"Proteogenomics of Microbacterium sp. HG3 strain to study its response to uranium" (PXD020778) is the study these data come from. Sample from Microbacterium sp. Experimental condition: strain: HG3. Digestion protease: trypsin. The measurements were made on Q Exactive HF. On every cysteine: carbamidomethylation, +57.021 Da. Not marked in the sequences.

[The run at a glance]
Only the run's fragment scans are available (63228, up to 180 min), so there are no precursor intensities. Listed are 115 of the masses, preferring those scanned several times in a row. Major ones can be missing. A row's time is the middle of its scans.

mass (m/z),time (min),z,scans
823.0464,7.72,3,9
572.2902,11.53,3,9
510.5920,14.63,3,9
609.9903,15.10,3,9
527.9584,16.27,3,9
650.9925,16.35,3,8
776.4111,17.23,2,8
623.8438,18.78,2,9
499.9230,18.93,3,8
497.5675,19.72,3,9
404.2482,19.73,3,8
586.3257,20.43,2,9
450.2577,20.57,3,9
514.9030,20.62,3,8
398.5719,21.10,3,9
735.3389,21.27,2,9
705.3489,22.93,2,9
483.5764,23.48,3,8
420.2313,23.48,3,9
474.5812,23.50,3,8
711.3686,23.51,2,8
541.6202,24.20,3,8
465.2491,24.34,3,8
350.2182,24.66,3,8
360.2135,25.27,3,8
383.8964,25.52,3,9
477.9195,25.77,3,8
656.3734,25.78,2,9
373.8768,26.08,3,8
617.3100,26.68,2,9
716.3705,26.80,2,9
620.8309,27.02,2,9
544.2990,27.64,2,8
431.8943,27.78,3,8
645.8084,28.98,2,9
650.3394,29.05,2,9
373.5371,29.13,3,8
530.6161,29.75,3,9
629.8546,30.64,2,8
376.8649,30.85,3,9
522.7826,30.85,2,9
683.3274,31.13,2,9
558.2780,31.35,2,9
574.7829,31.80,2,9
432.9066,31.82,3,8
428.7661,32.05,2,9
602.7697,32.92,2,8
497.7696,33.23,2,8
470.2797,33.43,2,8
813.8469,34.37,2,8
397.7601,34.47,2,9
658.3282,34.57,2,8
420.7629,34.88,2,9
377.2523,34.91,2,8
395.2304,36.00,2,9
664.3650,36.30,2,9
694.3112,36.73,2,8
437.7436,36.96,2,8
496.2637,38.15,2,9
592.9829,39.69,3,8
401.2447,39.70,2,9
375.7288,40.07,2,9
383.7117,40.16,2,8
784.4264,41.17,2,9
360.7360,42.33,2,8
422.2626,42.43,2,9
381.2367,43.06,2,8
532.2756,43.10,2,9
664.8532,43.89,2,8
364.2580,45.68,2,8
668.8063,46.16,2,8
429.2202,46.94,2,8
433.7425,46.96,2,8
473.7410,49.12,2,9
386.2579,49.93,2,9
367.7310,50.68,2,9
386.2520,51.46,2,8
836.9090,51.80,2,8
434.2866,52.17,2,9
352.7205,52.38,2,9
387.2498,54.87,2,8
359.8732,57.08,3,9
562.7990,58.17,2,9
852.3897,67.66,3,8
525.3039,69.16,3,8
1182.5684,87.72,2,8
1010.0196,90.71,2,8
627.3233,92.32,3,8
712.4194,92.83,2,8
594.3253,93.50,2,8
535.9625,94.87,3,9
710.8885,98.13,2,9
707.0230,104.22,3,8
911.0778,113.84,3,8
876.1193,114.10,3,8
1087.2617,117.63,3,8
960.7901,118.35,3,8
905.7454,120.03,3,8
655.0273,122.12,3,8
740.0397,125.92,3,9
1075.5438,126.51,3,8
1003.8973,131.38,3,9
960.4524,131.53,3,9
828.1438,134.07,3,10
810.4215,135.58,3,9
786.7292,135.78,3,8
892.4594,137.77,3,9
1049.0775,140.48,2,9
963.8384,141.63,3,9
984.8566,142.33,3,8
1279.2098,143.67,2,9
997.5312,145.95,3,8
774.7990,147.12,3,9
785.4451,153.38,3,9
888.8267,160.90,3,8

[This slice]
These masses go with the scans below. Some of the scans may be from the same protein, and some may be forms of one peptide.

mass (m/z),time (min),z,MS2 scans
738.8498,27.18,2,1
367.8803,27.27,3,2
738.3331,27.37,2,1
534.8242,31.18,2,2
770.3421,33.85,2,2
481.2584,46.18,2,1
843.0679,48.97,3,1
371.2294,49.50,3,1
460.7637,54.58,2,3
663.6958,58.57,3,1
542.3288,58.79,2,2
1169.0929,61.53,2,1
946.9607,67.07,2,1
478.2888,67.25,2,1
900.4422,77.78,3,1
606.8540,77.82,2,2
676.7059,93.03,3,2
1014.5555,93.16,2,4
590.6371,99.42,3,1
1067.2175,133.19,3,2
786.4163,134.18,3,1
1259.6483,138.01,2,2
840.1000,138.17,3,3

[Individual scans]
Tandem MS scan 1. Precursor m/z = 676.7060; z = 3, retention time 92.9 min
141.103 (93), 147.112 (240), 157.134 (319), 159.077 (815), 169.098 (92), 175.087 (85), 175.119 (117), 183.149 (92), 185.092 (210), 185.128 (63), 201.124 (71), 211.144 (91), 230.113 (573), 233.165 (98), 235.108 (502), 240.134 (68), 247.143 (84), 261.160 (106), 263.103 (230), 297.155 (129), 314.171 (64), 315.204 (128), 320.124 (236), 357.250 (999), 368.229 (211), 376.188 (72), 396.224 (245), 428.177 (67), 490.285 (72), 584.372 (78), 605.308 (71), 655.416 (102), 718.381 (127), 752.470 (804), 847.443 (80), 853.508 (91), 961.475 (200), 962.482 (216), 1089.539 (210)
Annotated peaks:
| m/z | ion |
|---|---|
| 357.250 | y3 |
| 159.077 | b2 |
| 752.470 | y8 |
| 230.113 | b3 |
| 157.134 | AI-CO internal |
| 396.224 | PAAGV internal |
| 147.112 | y1 |
| 368.229 | y8-NH3^2 |
| 297.155 | PAAG internal |
| 718.381 | b7 |
| 261.160 | FL internal |
| 655.416 | y7 |
| 233.165 | FL-CO internal |
| 141.103 | PA-CO internal |
| 169.098 | PA internal |
| 183.149 | PL-CO internal |
| 853.508 | y9 |
| 211.144 | PL internal |
| 247.143 | VF internal |
| 584.372 | y6 |
| 376.188 | EVF internal |
| 240.134 | PAA internal |
| 314.171 | AIE internal |
| 185.128 | AI internal |
Ranking: {"SAAIEVFLADGTTPAAGVPLK": 0.90}
Source protein: a variant or close relative of HtaA domain-containing protein (PWF71_02330, A0AAJ5VC56, Microbacterium maritypicum)

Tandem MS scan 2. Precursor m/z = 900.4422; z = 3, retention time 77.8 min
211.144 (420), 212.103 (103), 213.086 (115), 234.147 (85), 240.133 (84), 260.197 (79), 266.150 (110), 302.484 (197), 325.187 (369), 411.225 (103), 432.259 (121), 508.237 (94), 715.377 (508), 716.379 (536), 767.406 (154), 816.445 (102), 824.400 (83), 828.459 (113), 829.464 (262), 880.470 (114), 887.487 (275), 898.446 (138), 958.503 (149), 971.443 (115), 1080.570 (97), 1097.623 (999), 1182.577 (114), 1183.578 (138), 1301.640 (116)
Annotated peaks: none made
Ranking: no confident match

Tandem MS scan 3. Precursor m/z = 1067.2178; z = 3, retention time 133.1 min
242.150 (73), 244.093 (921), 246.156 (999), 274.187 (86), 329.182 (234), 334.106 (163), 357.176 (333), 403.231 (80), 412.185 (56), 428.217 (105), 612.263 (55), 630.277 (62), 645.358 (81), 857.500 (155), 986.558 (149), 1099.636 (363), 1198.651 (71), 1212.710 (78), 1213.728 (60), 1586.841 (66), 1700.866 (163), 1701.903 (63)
Annotated peaks:
| m/z | ion |
|---|---|
| 246.156 | y2 |
| 244.093 | b3 |
| 357.176 | b4 |
| 329.182 | a4 |
| 428.217 | b5 |
| 242.150 | AGL internal |
| 1198.651 | y11 |
| 630.277 | b7 |
| 612.263 | b7-H2O |
Ranking: {"DAGLADSVFADEVAAVEALRPLSVQEALDAR as its M+1 isotope": 0.60}

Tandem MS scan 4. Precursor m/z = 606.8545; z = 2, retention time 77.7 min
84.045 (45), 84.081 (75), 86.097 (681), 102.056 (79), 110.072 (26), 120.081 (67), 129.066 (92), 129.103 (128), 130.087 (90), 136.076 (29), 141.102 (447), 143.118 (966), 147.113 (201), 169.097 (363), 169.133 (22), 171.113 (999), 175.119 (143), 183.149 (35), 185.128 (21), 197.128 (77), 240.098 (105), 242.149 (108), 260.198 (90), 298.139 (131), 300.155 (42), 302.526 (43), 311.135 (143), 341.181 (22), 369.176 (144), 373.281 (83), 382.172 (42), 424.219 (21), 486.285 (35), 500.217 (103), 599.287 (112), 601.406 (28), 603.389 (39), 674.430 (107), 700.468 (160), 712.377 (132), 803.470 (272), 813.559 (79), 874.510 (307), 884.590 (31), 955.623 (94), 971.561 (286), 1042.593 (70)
Annotated peaks:
| m/z | ion |
|---|---|
| 171.113 | b2 |
| 143.118 | a2 |
| 86.097 | imm L/I |
| 141.102 | AP-CO internal |
| 169.097 | AP internal |
| 874.510 | y8 |
| 971.561 | y9 |
| 803.470 | y7 |
| 147.113 | y1 |
| 369.176 | APAE internal |
| 298.139 | PAE internal |
| 129.103 | y1-H2O |
| 599.287 | PAEAMV internal |
| 242.149 | b3 |
| 674.430 | y6 |
| 500.217 | PAEAM internal |
| 260.198 | y2 |
| 130.087 | y1-NH3 |
| 373.281 | y3 |
| 102.056 | imm E |
| 84.081 | imm K-NH3 |
| 1042.593 | y10 |
| 84.045 | imm E-H2O |
| 603.389 | y5 |
| 486.285 | y9^2 |
| 185.128 | IA internal |
Ranking: {"GIAPAEAMVLLK": 0.99}

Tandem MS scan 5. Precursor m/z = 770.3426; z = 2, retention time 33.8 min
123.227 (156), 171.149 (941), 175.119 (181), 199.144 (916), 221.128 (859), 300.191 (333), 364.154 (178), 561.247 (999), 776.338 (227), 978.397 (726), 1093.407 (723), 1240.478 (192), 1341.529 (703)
Annotated peaks:
| m/z | ion |
|---|---|
| 561.247 | y4 |
| 171.149 | a2 |
| 199.144 | b2 |
| 978.397 | y8 |
| 1093.407 | y9 |
| 1341.529 | y11 |
| 300.191 | b3 |
| 776.338 | y6 |
| 1240.478 | y10 |
| 175.119 | y1 |
Ranking: {"VVTFDSDTNPECR": 0.99}

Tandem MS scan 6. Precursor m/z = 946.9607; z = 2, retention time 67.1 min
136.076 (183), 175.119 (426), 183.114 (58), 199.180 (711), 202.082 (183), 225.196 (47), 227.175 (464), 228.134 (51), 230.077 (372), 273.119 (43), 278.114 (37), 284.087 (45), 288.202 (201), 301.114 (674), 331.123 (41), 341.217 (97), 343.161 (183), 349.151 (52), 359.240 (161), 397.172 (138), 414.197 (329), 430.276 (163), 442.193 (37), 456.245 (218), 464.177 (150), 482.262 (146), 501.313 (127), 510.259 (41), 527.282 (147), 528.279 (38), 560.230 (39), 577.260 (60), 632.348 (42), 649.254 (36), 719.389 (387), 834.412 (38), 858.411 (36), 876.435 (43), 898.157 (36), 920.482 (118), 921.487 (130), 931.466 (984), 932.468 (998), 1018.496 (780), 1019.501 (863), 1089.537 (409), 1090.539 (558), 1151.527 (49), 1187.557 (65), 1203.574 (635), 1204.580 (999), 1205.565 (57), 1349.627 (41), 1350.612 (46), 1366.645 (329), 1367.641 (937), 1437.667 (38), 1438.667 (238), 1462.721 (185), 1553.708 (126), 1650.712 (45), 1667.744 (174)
Annotated peaks:
| m/z | ion |
|---|---|
| 932.468 | y9 isotope |
| 931.466 | y9 |
| 1019.501 | y10 isotope |
| 1018.496 | y10 |
| 199.180 | a2 |
| 301.114 | NDA internal |
| 1203.574 | y12 |
| 227.175 | b2 |
| 175.119 | y1 |
| 1089.537 | y11 |
| 719.389 | y7 |
| 230.077 | ND internal |
| 414.197 | INDA internal |
| 1366.645 | y13 |
| 456.245 | b4 |
| 288.202 | y2 |
| 343.161 | IND internal |
| 136.076 | imm Y |
| 202.082 | ND-CO internal |
| 430.276 | y4 |
| 359.240 | y3 |
| 464.177 | NDAY internal |
| 527.282 | b5 |
| 501.313 | y5 |
| 341.217 | b3 |
| 349.151 | AYN internal |
| 228.134 | IN internal |
| 273.119 | NAS internal |
| 632.348 | y6 |
| 510.259 | b5-NH3 |
| 1349.627 | y13-NH3 |
| 834.412 | y8 |
| 1437.667 | y14 |
| 278.114 | YN internal |
Ranking: {"IINDAYNASPDSMAAALR": 0.99}
Source protein: UDP-N-acetylmuramoyl-tripeptide--D-alanyl-D-alanine ligase (murF, A0A4Y4B7I4, Microbacterium maritypicum)

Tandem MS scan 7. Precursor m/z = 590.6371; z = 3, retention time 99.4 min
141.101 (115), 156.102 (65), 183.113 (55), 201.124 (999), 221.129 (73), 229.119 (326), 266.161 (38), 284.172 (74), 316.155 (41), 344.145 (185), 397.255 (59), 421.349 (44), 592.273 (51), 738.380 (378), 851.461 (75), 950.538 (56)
Annotated peaks:
| m/z | ion |
|---|---|
| 201.124 | a2 |
| 738.380 | y6 |
| 229.119 | b2 |
| 344.145 | b3 |
| 851.461 | y7 |
| 284.172 | y2 |
| 397.255 | y3 |
| 950.538 | y8 |
| 592.273 | PEDLH internal |
| 316.155 | a3 |
| 266.161 | y2-H2O |
Ranking: {"DLDLFSEVLPEDLHK": 0.99}
Source protein: ATP-dependent Clp protease ATP-binding subunit ClpX (clpX, A0ACD4B9Y7, Microbacterium maritypicum)

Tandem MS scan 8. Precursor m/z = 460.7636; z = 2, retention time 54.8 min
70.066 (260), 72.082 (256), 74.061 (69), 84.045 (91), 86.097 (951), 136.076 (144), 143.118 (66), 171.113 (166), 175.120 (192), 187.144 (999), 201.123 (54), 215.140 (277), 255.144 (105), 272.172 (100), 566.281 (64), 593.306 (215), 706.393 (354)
Annotated peaks:
| m/z | ion |
|---|---|
| 187.144 | a2 |
| 86.097 | imm L/I |
| 706.393 | y6 |
| 215.140 | b2 |
| 70.066 | imm P |
| 593.306 | y5 |
| 175.120 | y1 |
| 255.144 | y2-NH3 |
| 272.172 | y2 |
| 74.061 | a1 |
| 201.123 | LS internal |
Ranking: {"TLLSSFPR": 0.99}
Source protein: ABC transporter ATP-binding protein (NMQ05_01790, A0ACD4B7H5, Microbacterium maritypicum)

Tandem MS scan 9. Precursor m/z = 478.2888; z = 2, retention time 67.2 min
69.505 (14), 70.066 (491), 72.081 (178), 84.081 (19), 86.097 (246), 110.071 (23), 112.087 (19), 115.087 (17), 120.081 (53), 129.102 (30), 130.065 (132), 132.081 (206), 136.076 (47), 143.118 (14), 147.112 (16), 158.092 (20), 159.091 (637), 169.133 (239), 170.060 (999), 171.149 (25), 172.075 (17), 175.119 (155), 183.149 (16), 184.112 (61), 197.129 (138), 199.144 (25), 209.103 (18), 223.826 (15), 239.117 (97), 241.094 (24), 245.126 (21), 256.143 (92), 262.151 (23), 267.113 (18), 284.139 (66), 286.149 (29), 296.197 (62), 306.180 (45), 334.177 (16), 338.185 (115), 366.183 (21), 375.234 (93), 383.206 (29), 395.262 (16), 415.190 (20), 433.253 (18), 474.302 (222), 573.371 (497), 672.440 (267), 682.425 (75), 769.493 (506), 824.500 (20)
Annotated peaks:
| m/z | ion |
|---|---|
| 159.091 | imm W |
| 769.493 | y7 |
| 573.371 | y5 |
| 70.066 | imm P |
| 672.440 | y6 |
| 86.097 | imm L/I |
| 169.133 | PV-CO internal |
| 474.302 | y4 |
| 72.081 | imm V |
| 175.119 | y1 |
| 197.129 | PV internal |
| 375.234 | y3 |
| 256.143 | a2 |
| 284.139 | b2 |
| 296.197 | PVV internal |
| 383.206 | b3 |
| 171.149 | VV-CO internal |
| 199.144 | VV internal |
| 262.151 | y2 |
| 245.126 | y2-NH3 |
| 158.092 | y1-NH3 |
| 112.087 | imm R-NH3 |
| 395.262 | PVVV internal |
Ranking: {"WPVVVLSR": 0.98}
Source protein: CDP-glycerol glycerophosphotransferase family protein (NMQ05_11555, A0ACD4B2J5, Microbacterium maritypicum)

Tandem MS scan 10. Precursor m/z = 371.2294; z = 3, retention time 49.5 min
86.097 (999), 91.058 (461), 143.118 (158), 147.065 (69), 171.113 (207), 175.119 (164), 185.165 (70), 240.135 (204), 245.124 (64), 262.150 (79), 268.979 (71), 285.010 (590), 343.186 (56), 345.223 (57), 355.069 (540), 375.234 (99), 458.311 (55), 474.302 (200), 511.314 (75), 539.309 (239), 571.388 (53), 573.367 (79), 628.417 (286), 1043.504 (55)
Compared with scan 9, the neutral mass is about 156.10 Da heavier. Shared peaks include that scan's y1, y2, y3, y4 and y5. Shifted by that mass: scan 9's b3 to 539.309 (b4 here).
Annotated peaks:
| m/z | ion |
|---|---|
| 86.097 | imm L/I |
| 539.309 | b4 |
| 474.302 | y4 |
| 175.119 | y1 |
| 375.234 | y3 |
| 573.367 | y5 |
| 262.150 | y2 |
| 511.314 | a4 |
| 245.124 | y2-NH3 |
| 343.186 | b2 |
Ranking: {"RWPVVVLSR": 0.99}
Source protein: CDP-glycerol glycerophosphotransferase family protein (NMQ05_11555, A0ACD4B2J5, Microbacterium maritypicum)

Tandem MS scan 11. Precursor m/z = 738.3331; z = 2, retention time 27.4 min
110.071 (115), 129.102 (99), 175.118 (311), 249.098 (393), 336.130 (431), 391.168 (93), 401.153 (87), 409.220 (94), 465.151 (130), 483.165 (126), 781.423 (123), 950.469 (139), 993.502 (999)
Annotated peaks:
| m/z | ion |
|---|---|
| 993.502 | y9 |
| 336.130 | b3 |
| 249.098 | b2 |
| 175.118 | y1 |
| 465.151 | b4-H2O |
| 483.165 | b4 |
| 781.423 | y7 |
| 110.071 | imm H |
| 409.220 | y3 |
Ranking: {"(pyro)-QHSM(ox)PDASTIYAR": 0.99}
Source protein: a variant or close relative of HtaA domain-containing protein (PWF71_02330, A0AAJ5VC56, Microbacterium maritypicum)

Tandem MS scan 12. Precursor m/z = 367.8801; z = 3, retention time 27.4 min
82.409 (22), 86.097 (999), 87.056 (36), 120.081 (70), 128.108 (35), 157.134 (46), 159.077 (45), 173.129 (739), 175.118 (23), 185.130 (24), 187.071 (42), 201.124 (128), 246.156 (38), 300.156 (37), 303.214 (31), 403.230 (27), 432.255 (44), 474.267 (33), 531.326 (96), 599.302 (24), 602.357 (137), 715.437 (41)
Annotated peaks:
| m/z | ion |
|---|---|
| 86.097 | imm L/I |
| 173.129 | a2 |
| 602.357 | y5 |
| 201.124 | b2 |
| 531.326 | y4 |
| 157.134 | IA-CO internal |
| 159.077 | AD-CO internal |
| 432.255 | y3 |
| 187.071 | AD internal |
| 715.437 | y6 |
| 300.156 | IAD internal |
| 303.214 | y2 |
| 185.130 | IA internal |
Ranking: {"SIADLAVERK": 0.99}
Source protein: ATP-dependent Clp protease ATP-binding subunit ClpX (clpX, A0ACD4B9Y7, Microbacterium maritypicum)

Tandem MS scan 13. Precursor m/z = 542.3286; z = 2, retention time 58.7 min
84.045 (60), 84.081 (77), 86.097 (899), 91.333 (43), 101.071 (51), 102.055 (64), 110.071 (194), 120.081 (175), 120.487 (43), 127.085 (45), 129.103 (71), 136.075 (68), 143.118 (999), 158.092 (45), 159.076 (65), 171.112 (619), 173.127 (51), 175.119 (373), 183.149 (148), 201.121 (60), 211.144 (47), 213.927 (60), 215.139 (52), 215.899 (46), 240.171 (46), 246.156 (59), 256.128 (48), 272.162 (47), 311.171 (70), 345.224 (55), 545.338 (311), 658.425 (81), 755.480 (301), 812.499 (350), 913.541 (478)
Annotated peaks:
| m/z | ion |
|---|---|
| 143.118 | a2 |
| 86.097 | imm L/I |
| 171.112 | b2 |
| 913.541 | y9 |
| 175.119 | y1 |
| 812.499 | y8 |
| 545.338 | y5 |
| 755.480 | y7 |
| 183.149 | PL-CO internal |
| 658.425 | y6 |
| 311.171 | b4-H2O |
| 159.076 | TG internal |
| 201.121 | VT internal |
| 246.156 | y2 |
| 345.224 | y3 |
| 173.127 | VT-CO internal |
| 256.128 | TGP internal |
| 211.144 | PL internal |
| 272.162 | b3 |
| 158.092 | y1-NH3 |
Ranking: {"AVTGPLSIVAR": 0.99}

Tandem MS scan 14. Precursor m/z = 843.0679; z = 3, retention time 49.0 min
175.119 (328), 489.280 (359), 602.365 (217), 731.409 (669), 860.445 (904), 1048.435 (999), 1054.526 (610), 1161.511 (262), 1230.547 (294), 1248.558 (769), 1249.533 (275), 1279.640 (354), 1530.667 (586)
Annotated peaks:
| m/z | ion |
|---|---|
| 1048.435 | b9 |
| 860.445 | y8 |
| 1248.558 | b11 |
| 731.409 | y7 |
| 1054.526 | y10 |
| 1530.667 | b14 |
| 489.280 | y5 |
| 1279.640 | y12 |
| 175.119 | y1 |
| 1230.547 | b11-H2O |
| 1161.511 | b10 |
| 602.365 | y6 |
Ranking: {"DEVNDRFGDLSPQGHEEIAAATR": 0.90}

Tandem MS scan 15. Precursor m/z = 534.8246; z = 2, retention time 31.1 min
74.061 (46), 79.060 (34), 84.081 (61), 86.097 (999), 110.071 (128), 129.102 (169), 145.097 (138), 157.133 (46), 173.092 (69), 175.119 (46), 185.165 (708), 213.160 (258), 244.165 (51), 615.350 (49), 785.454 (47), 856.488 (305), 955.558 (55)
Annotated peaks:
| m/z | ion |
|---|---|
| 86.097 | imm L/I |
| 185.165 | a2 |
| 856.488 | y9 |
| 213.160 | b2 |
| 129.102 | y1-H2O |
| 84.081 | imm K-NH3 |
| 955.558 | y10 |
| 244.165 | y2 |
| 615.350 | y6 |
| 785.454 | y8 |
Ranking: {"IVAAVNVSAPK": 0.99}
Source protein: IclR family transcriptional regulator (PWF71_11645, A0AAJ5SI93, Microbacterium maritypicum)

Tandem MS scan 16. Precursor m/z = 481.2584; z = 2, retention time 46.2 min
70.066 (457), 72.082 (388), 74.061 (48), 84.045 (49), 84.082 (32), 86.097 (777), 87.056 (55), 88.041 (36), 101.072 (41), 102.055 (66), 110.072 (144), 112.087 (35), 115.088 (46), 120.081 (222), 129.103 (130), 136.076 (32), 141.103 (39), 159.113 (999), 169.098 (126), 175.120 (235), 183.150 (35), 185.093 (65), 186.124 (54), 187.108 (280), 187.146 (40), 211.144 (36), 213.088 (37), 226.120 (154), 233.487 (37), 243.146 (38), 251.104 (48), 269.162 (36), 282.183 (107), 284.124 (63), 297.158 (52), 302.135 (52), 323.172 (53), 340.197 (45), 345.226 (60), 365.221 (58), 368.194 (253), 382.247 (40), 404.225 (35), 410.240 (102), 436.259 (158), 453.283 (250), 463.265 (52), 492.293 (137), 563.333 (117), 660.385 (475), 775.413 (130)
Annotated peaks:
| m/z | ion |
|---|---|
| 159.113 | a2 |
| 86.097 | imm L/I |
| 660.385 | y6 |
| 70.066 | imm P |
| 72.082 | imm V |
| 187.108 | b2 |
| 175.120 | y1 |
| 120.081 | imm F |
| 492.293 | y4 |
| 775.413 | y7 |
| 169.098 | b2-H2O |
| 563.333 | y5 |
| 185.093 | DP-CO internal |
| 284.124 | b3-H2O |
| 345.226 | y3 |
| 302.135 | b3 |
| 213.088 | DP internal |
| 88.041 | imm D |
| 112.087 | imm R-NH3 |
Ranking: {"SVDPAFLGR": 0.99}

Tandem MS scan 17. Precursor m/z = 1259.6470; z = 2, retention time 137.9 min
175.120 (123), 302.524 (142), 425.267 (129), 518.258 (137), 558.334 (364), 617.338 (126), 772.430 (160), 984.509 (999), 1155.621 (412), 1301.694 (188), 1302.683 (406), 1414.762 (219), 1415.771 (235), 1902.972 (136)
Annotated peaks:
| m/z | ion |
|---|---|
| 984.509 | y10 |
| 558.334 | y6 |
| 1415.771 | y14 isotope |
| 1414.762 | y14 |
| 1301.694 | y13 |
| 772.430 | y8 |
| 518.258 | b5 |
| 617.338 | b6 |
| 175.120 | y1 |
Ranking: {"AFDALVDSADVLFGIPDVDAGALAR": 0.90}

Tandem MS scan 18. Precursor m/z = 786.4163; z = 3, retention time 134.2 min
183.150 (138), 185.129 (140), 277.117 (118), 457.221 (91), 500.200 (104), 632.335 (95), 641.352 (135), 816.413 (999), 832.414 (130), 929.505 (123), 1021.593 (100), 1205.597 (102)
Annotated peaks:
| m/z | ion |
|---|---|
| 816.413 | y8 |
| 185.129 | b2 |
| 641.352 | b6 |
| 929.505 | y9 |
| 277.117 | FE internal |
| 500.200 | PSAED internal |
| 1205.597 | y11 |
| 1021.593 | b10 |
| 632.335 | y6 |
Ranking: {"AILEDVLGPIMFEIPSAEDVAK": 0.90}
Source protein: ATP-dependent Clp protease ATP-binding subunit ClpX (clpX, A0ACD4B9Y7, Microbacterium maritypicum)

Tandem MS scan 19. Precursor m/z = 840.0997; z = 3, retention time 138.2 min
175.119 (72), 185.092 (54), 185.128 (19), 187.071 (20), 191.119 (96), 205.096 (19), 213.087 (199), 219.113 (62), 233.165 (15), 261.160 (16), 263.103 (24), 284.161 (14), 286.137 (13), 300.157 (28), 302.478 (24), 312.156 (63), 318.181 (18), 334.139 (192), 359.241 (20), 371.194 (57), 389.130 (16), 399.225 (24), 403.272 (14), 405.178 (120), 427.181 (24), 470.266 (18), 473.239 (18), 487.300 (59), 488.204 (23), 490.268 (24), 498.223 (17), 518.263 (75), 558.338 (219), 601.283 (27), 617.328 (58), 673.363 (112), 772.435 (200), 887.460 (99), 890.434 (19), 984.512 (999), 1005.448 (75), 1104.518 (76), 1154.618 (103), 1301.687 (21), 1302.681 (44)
Same neutral mass as scan 17, in a different charge state and at about the same time. Recurring here: scan 17's b5, b6, y1, y6, y8, y10 and y13.
Annotated peaks:
| m/z | ion |
|---|---|
| 984.512 | y10 |
| 558.338 | y6 |
| 772.435 | y8 |
| 213.087 | PD internal |
| 334.139 | b3 |
| 405.178 | b4 |
| 673.363 | y7 |
| 1154.618 | y12 |
| 887.460 | y9 |
| 191.119 | a2 |
| 1104.518 | b11 |
| 1005.448 | b10 |
| 518.263 | b5 |
| 175.119 | y1 |
| 312.156 | PDV internal |
| 219.113 | b2 |
| 487.300 | y5 |
| 617.328 | b6 |
| 185.092 | PD-CO internal |
| 300.157 | DAL internal |
| 399.225 | DALV internal |
| 427.181 | PDVD internal |
| 490.268 | a5 |
| 263.103 | FD internal |
| 1301.687 | y13 |
| 187.071 | DA internal |
| 359.241 | y3 |
| 890.434 | b9 |
| 205.096 | FG internal |
| 185.128 | AL internal |
| 318.181 | LFG internal |
| 498.223 | PDVDA internal |
| 261.160 | LF internal |
| 389.130 | DSAD internal |
| 233.165 | LF-CO internal |
Ranking: {"AFDALVDSADVLFGIPDVDAGALAR": 0.99}

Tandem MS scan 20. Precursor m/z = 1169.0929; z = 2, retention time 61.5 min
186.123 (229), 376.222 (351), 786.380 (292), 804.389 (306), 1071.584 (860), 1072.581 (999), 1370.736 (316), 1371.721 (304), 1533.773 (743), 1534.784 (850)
Annotated peaks:
| m/z | ion |
|---|---|
| 1072.581 | y11 isotope |
| 1071.584 | y11 |
| 1534.784 | y15 isotope |
| 1533.773 | y15 |
| 376.222 | y3 |
| 1370.736 | y14 |
| 804.389 | b8 |
| 786.380 | b8-H2O |
| 186.123 | GK internal |
Ranking: {"GGEFDGKIYGIEPGAGLTAQTQK": 0.60}

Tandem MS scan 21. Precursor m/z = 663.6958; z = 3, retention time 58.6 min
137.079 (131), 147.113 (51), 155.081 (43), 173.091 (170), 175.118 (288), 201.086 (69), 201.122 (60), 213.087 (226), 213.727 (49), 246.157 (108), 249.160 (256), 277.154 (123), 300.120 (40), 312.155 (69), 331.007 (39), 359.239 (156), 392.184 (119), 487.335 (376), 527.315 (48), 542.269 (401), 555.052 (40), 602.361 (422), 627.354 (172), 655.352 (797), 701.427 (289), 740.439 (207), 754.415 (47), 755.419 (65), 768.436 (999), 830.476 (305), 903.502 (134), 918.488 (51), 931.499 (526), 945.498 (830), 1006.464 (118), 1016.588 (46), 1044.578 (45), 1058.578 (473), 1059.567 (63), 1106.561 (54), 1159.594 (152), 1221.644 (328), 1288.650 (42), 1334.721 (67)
Annotated peaks:
| m/z | ion |
|---|---|
| 768.436 | b7 |
| 945.498 | y8 |
| 655.352 | b6 |
| 931.499 | b8 |
| 1058.578 | y9 |
| 602.361 | y5 |
| 542.269 | b5 |
| 487.335 | y4 |
| 1221.644 | y10 |
| 830.476 | y7 |
| 701.427 | y6 |
| 175.118 | y1 |
| 249.160 | IY-CO internal |
| 740.439 | a7 |
| 627.354 | a6 |
| 173.091 | AE-CO internal |
| 359.239 | y3 |
| 1159.594 | b10 |
| 903.502 | a8 |
| 277.154 | IY internal |
| 246.157 | y2 |
| 201.086 | AE internal |
| 1334.721 | y11 |
| 1016.588 | a9 |
| 1044.578 | b9 |
| 1288.650 | b11 |
Ranking: {"RAEQGIIYIDEVDKIAR": 0.99}
Source protein: ATP-dependent Clp protease ATP-binding subunit ClpX (clpX, A0ACD4B9Y7, Microbacterium maritypicum)

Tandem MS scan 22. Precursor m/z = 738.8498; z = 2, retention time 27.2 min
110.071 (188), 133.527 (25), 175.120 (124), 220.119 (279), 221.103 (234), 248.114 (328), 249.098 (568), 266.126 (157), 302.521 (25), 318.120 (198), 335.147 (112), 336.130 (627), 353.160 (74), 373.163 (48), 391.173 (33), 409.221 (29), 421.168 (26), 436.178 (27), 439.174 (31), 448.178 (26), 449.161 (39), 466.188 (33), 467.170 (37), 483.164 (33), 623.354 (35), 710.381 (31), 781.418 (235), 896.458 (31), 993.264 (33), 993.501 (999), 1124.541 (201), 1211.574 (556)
Compared with scan 11, this peptide measures about 1.03 Da heavier. Recurring here: that scan's y1, y3, y7 and y9.
Annotated peaks:
| m/z | ion |
|---|---|
| 993.501 | y9 |
| 336.130 | b3-NH3 |
| 249.098 | b2-NH3 |
| 1211.574 | y11 |
| 248.114 | b2-H2O |
| 781.418 | y7 |
| 1124.541 | y10 |
| 110.071 | imm H |
| 266.126 | b2 |
| 175.120 | y1 |
| 335.147 | b3-H2O |
| 353.160 | b3 |
| 467.170 | b4-NH3 |
| 623.354 | y5 |
| 466.188 | b4-H2O |
| 896.458 | y8 |
| 710.381 | y6 |
| 409.221 | y3 |
Ranking: {"QHSMPDASTIYAR": 0.99}
Source protein: a variant or close relative of HtaA domain-containing protein (PWF71_02330, A0AAJ5VC56, Microbacterium maritypicum)

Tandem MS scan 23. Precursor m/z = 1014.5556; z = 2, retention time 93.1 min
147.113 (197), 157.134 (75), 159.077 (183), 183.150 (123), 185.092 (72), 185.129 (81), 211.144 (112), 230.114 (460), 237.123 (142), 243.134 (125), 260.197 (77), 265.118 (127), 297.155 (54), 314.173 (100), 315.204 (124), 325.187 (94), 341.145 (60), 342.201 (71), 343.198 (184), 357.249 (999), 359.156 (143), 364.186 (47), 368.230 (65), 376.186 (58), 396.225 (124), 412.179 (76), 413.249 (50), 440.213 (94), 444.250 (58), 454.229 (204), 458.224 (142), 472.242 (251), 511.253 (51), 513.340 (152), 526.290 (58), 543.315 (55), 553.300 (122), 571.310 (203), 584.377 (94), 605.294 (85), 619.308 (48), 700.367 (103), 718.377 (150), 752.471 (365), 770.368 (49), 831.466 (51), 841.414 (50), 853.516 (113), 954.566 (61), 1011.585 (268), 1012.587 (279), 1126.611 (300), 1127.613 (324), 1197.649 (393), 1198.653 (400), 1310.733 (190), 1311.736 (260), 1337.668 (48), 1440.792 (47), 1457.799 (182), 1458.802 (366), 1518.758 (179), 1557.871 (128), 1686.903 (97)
Same neutral mass as scan 1, at another charge and at about the same time. Recurring here: scan 1's b2, b3, b7, y1, y3, y6, y8 and y9.
Annotated peaks:
| m/z | ion |
|---|---|
| 357.249 | y3 |
| 230.114 | b3 |
| 1198.653 | y13 isotope |
| 1197.649 | y13 |
| 752.471 | y8 |
| 1127.613 | y12 isotope |
| 1126.611 | y12 |
| 1012.587 | y11 isotope |
| 1011.585 | y11 |
| 1311.736 | y14 isotope |
| 472.242 | b5 |
| 454.229 | b5-H2O |
| 571.310 | b6 |
| 147.113 | y1 |
| 1310.733 | y14 |
| 343.198 | b4 |
| 159.077 | b2 |
| 1457.799 | y15 |
| 513.340 | y5 |
| 718.377 | b7 |
| 243.134 | IE internal |
| 396.225 | PAAGV internal |
| 315.204 | a4 |
| 183.150 | PL-CO internal |
| 553.300 | b6-H2O |
| 853.516 | y9 |
| 211.144 | PL internal |
| 700.367 | b7-H2O |
| 314.173 | AIE internal |
| 325.187 | b4-H2O |
| 584.377 | y6 |
| 185.129 | AI internal |
| 260.197 | y2 |
| 157.134 | AI-CO internal |
| 342.201 | IEV internal |
| 954.566 | y10 |
| 376.186 | EVF internal |
| 543.315 | a6 |
| 297.155 | PAAG internal |
| 831.466 | b8 |
Ranking: {"SAAIEVFLADGTTPAAGVPLK": 0.99}
Source protein: a variant or close relative of HtaA domain-containing protein (PWF71_02330, A0AAJ5VC56, Microbacterium maritypicum)

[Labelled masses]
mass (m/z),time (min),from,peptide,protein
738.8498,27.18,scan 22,QHSMPDASTIYAR,a variant or close relative of HtaA domain-containing protein (A0AAJ5VC56)
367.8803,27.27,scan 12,SIADLAVERK,clpX
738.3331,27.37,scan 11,(pyro)-QHSM(ox)PDASTIYAR,a variant or close relative of HtaA domain-containing protein (A0AAJ5VC56)
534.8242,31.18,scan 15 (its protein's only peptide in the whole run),IVAAVNVSAPK,IclR family transcriptional regulator (A0AAJ5SI93) (rests on one peptide)
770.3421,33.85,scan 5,VVTFDSDTNPECR,-
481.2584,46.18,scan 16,SVDPAFLGR,-
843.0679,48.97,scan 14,DEVNDRFGDLSPQGHEEIAAATR,-
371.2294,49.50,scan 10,RWPVVVLSR,CDP-glycerol glycerophosphotransferase family protein (A0ACD4B2J5)
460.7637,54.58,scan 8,TLLSSFPR,ABC transporter ATP-binding protein (A0ACD4B7H5)
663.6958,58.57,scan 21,RAEQGIIYIDEVDKIAR,clpX
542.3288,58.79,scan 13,AVTGPLSIVAR,-
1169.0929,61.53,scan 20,GGEFDGKIYGIEPGAGLTAQTQK (uncertain),-
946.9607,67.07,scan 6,IINDAYNASPDSMAAALR,murF
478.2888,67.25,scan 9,WPVVVLSR,CDP-glycerol glycerophosphotransferase family protein (A0ACD4B2J5)
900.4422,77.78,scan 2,unassigned,-
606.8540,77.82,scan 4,GIAPAEAMVLLK,-
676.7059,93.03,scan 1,SAAIEVFLADGTTPAAGVPLK,a variant or close relative of HtaA domain-containing protein (A0AAJ5VC56)
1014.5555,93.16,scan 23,SAAIEVFLADGTTPAAGVPLK,a variant or close relative of HtaA domain-containing protein (A0AAJ5VC56)
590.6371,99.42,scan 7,DLDLFSEVLPEDLHK,clpX
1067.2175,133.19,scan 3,DAGLADSVFADEVAAVEALRPLSVQEALDAR as its M+1 isotope (uncertain),-
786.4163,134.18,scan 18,AILEDVLGPIMFEIPSAEDVAK,clpX
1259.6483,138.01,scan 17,AFDALVDSADVLFGIPDVDAGALAR,-
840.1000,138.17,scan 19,AFDALVDSADVLFGIPDVDAGALAR,-

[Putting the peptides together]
- Scans 1, 11, 22 and 23: 2 peptides of HtaA domain-containing protein (PWF71_02330, A0AAJ5VC56, Microbacterium maritypicum) or of its close relatives.
- Scans 7, 12, 18 and 21: 4 peptides of ATP-dependent Clp protease ATP-binding subunit ClpX (clpX, A0ACD4B9Y7, Microbacterium maritypicum). These scans cover residues 181-197, 285-299, 359-368 and 376-397 of its 422 residues.
- Scans 9 and 10: 2 peptides of CDP-glycerol glycerophosphotransferase family protein (NMQ05_11555, A0ACD4B2J5, Microbacterium maritypicum). These scans cover residues 71-79 of its 427 residues.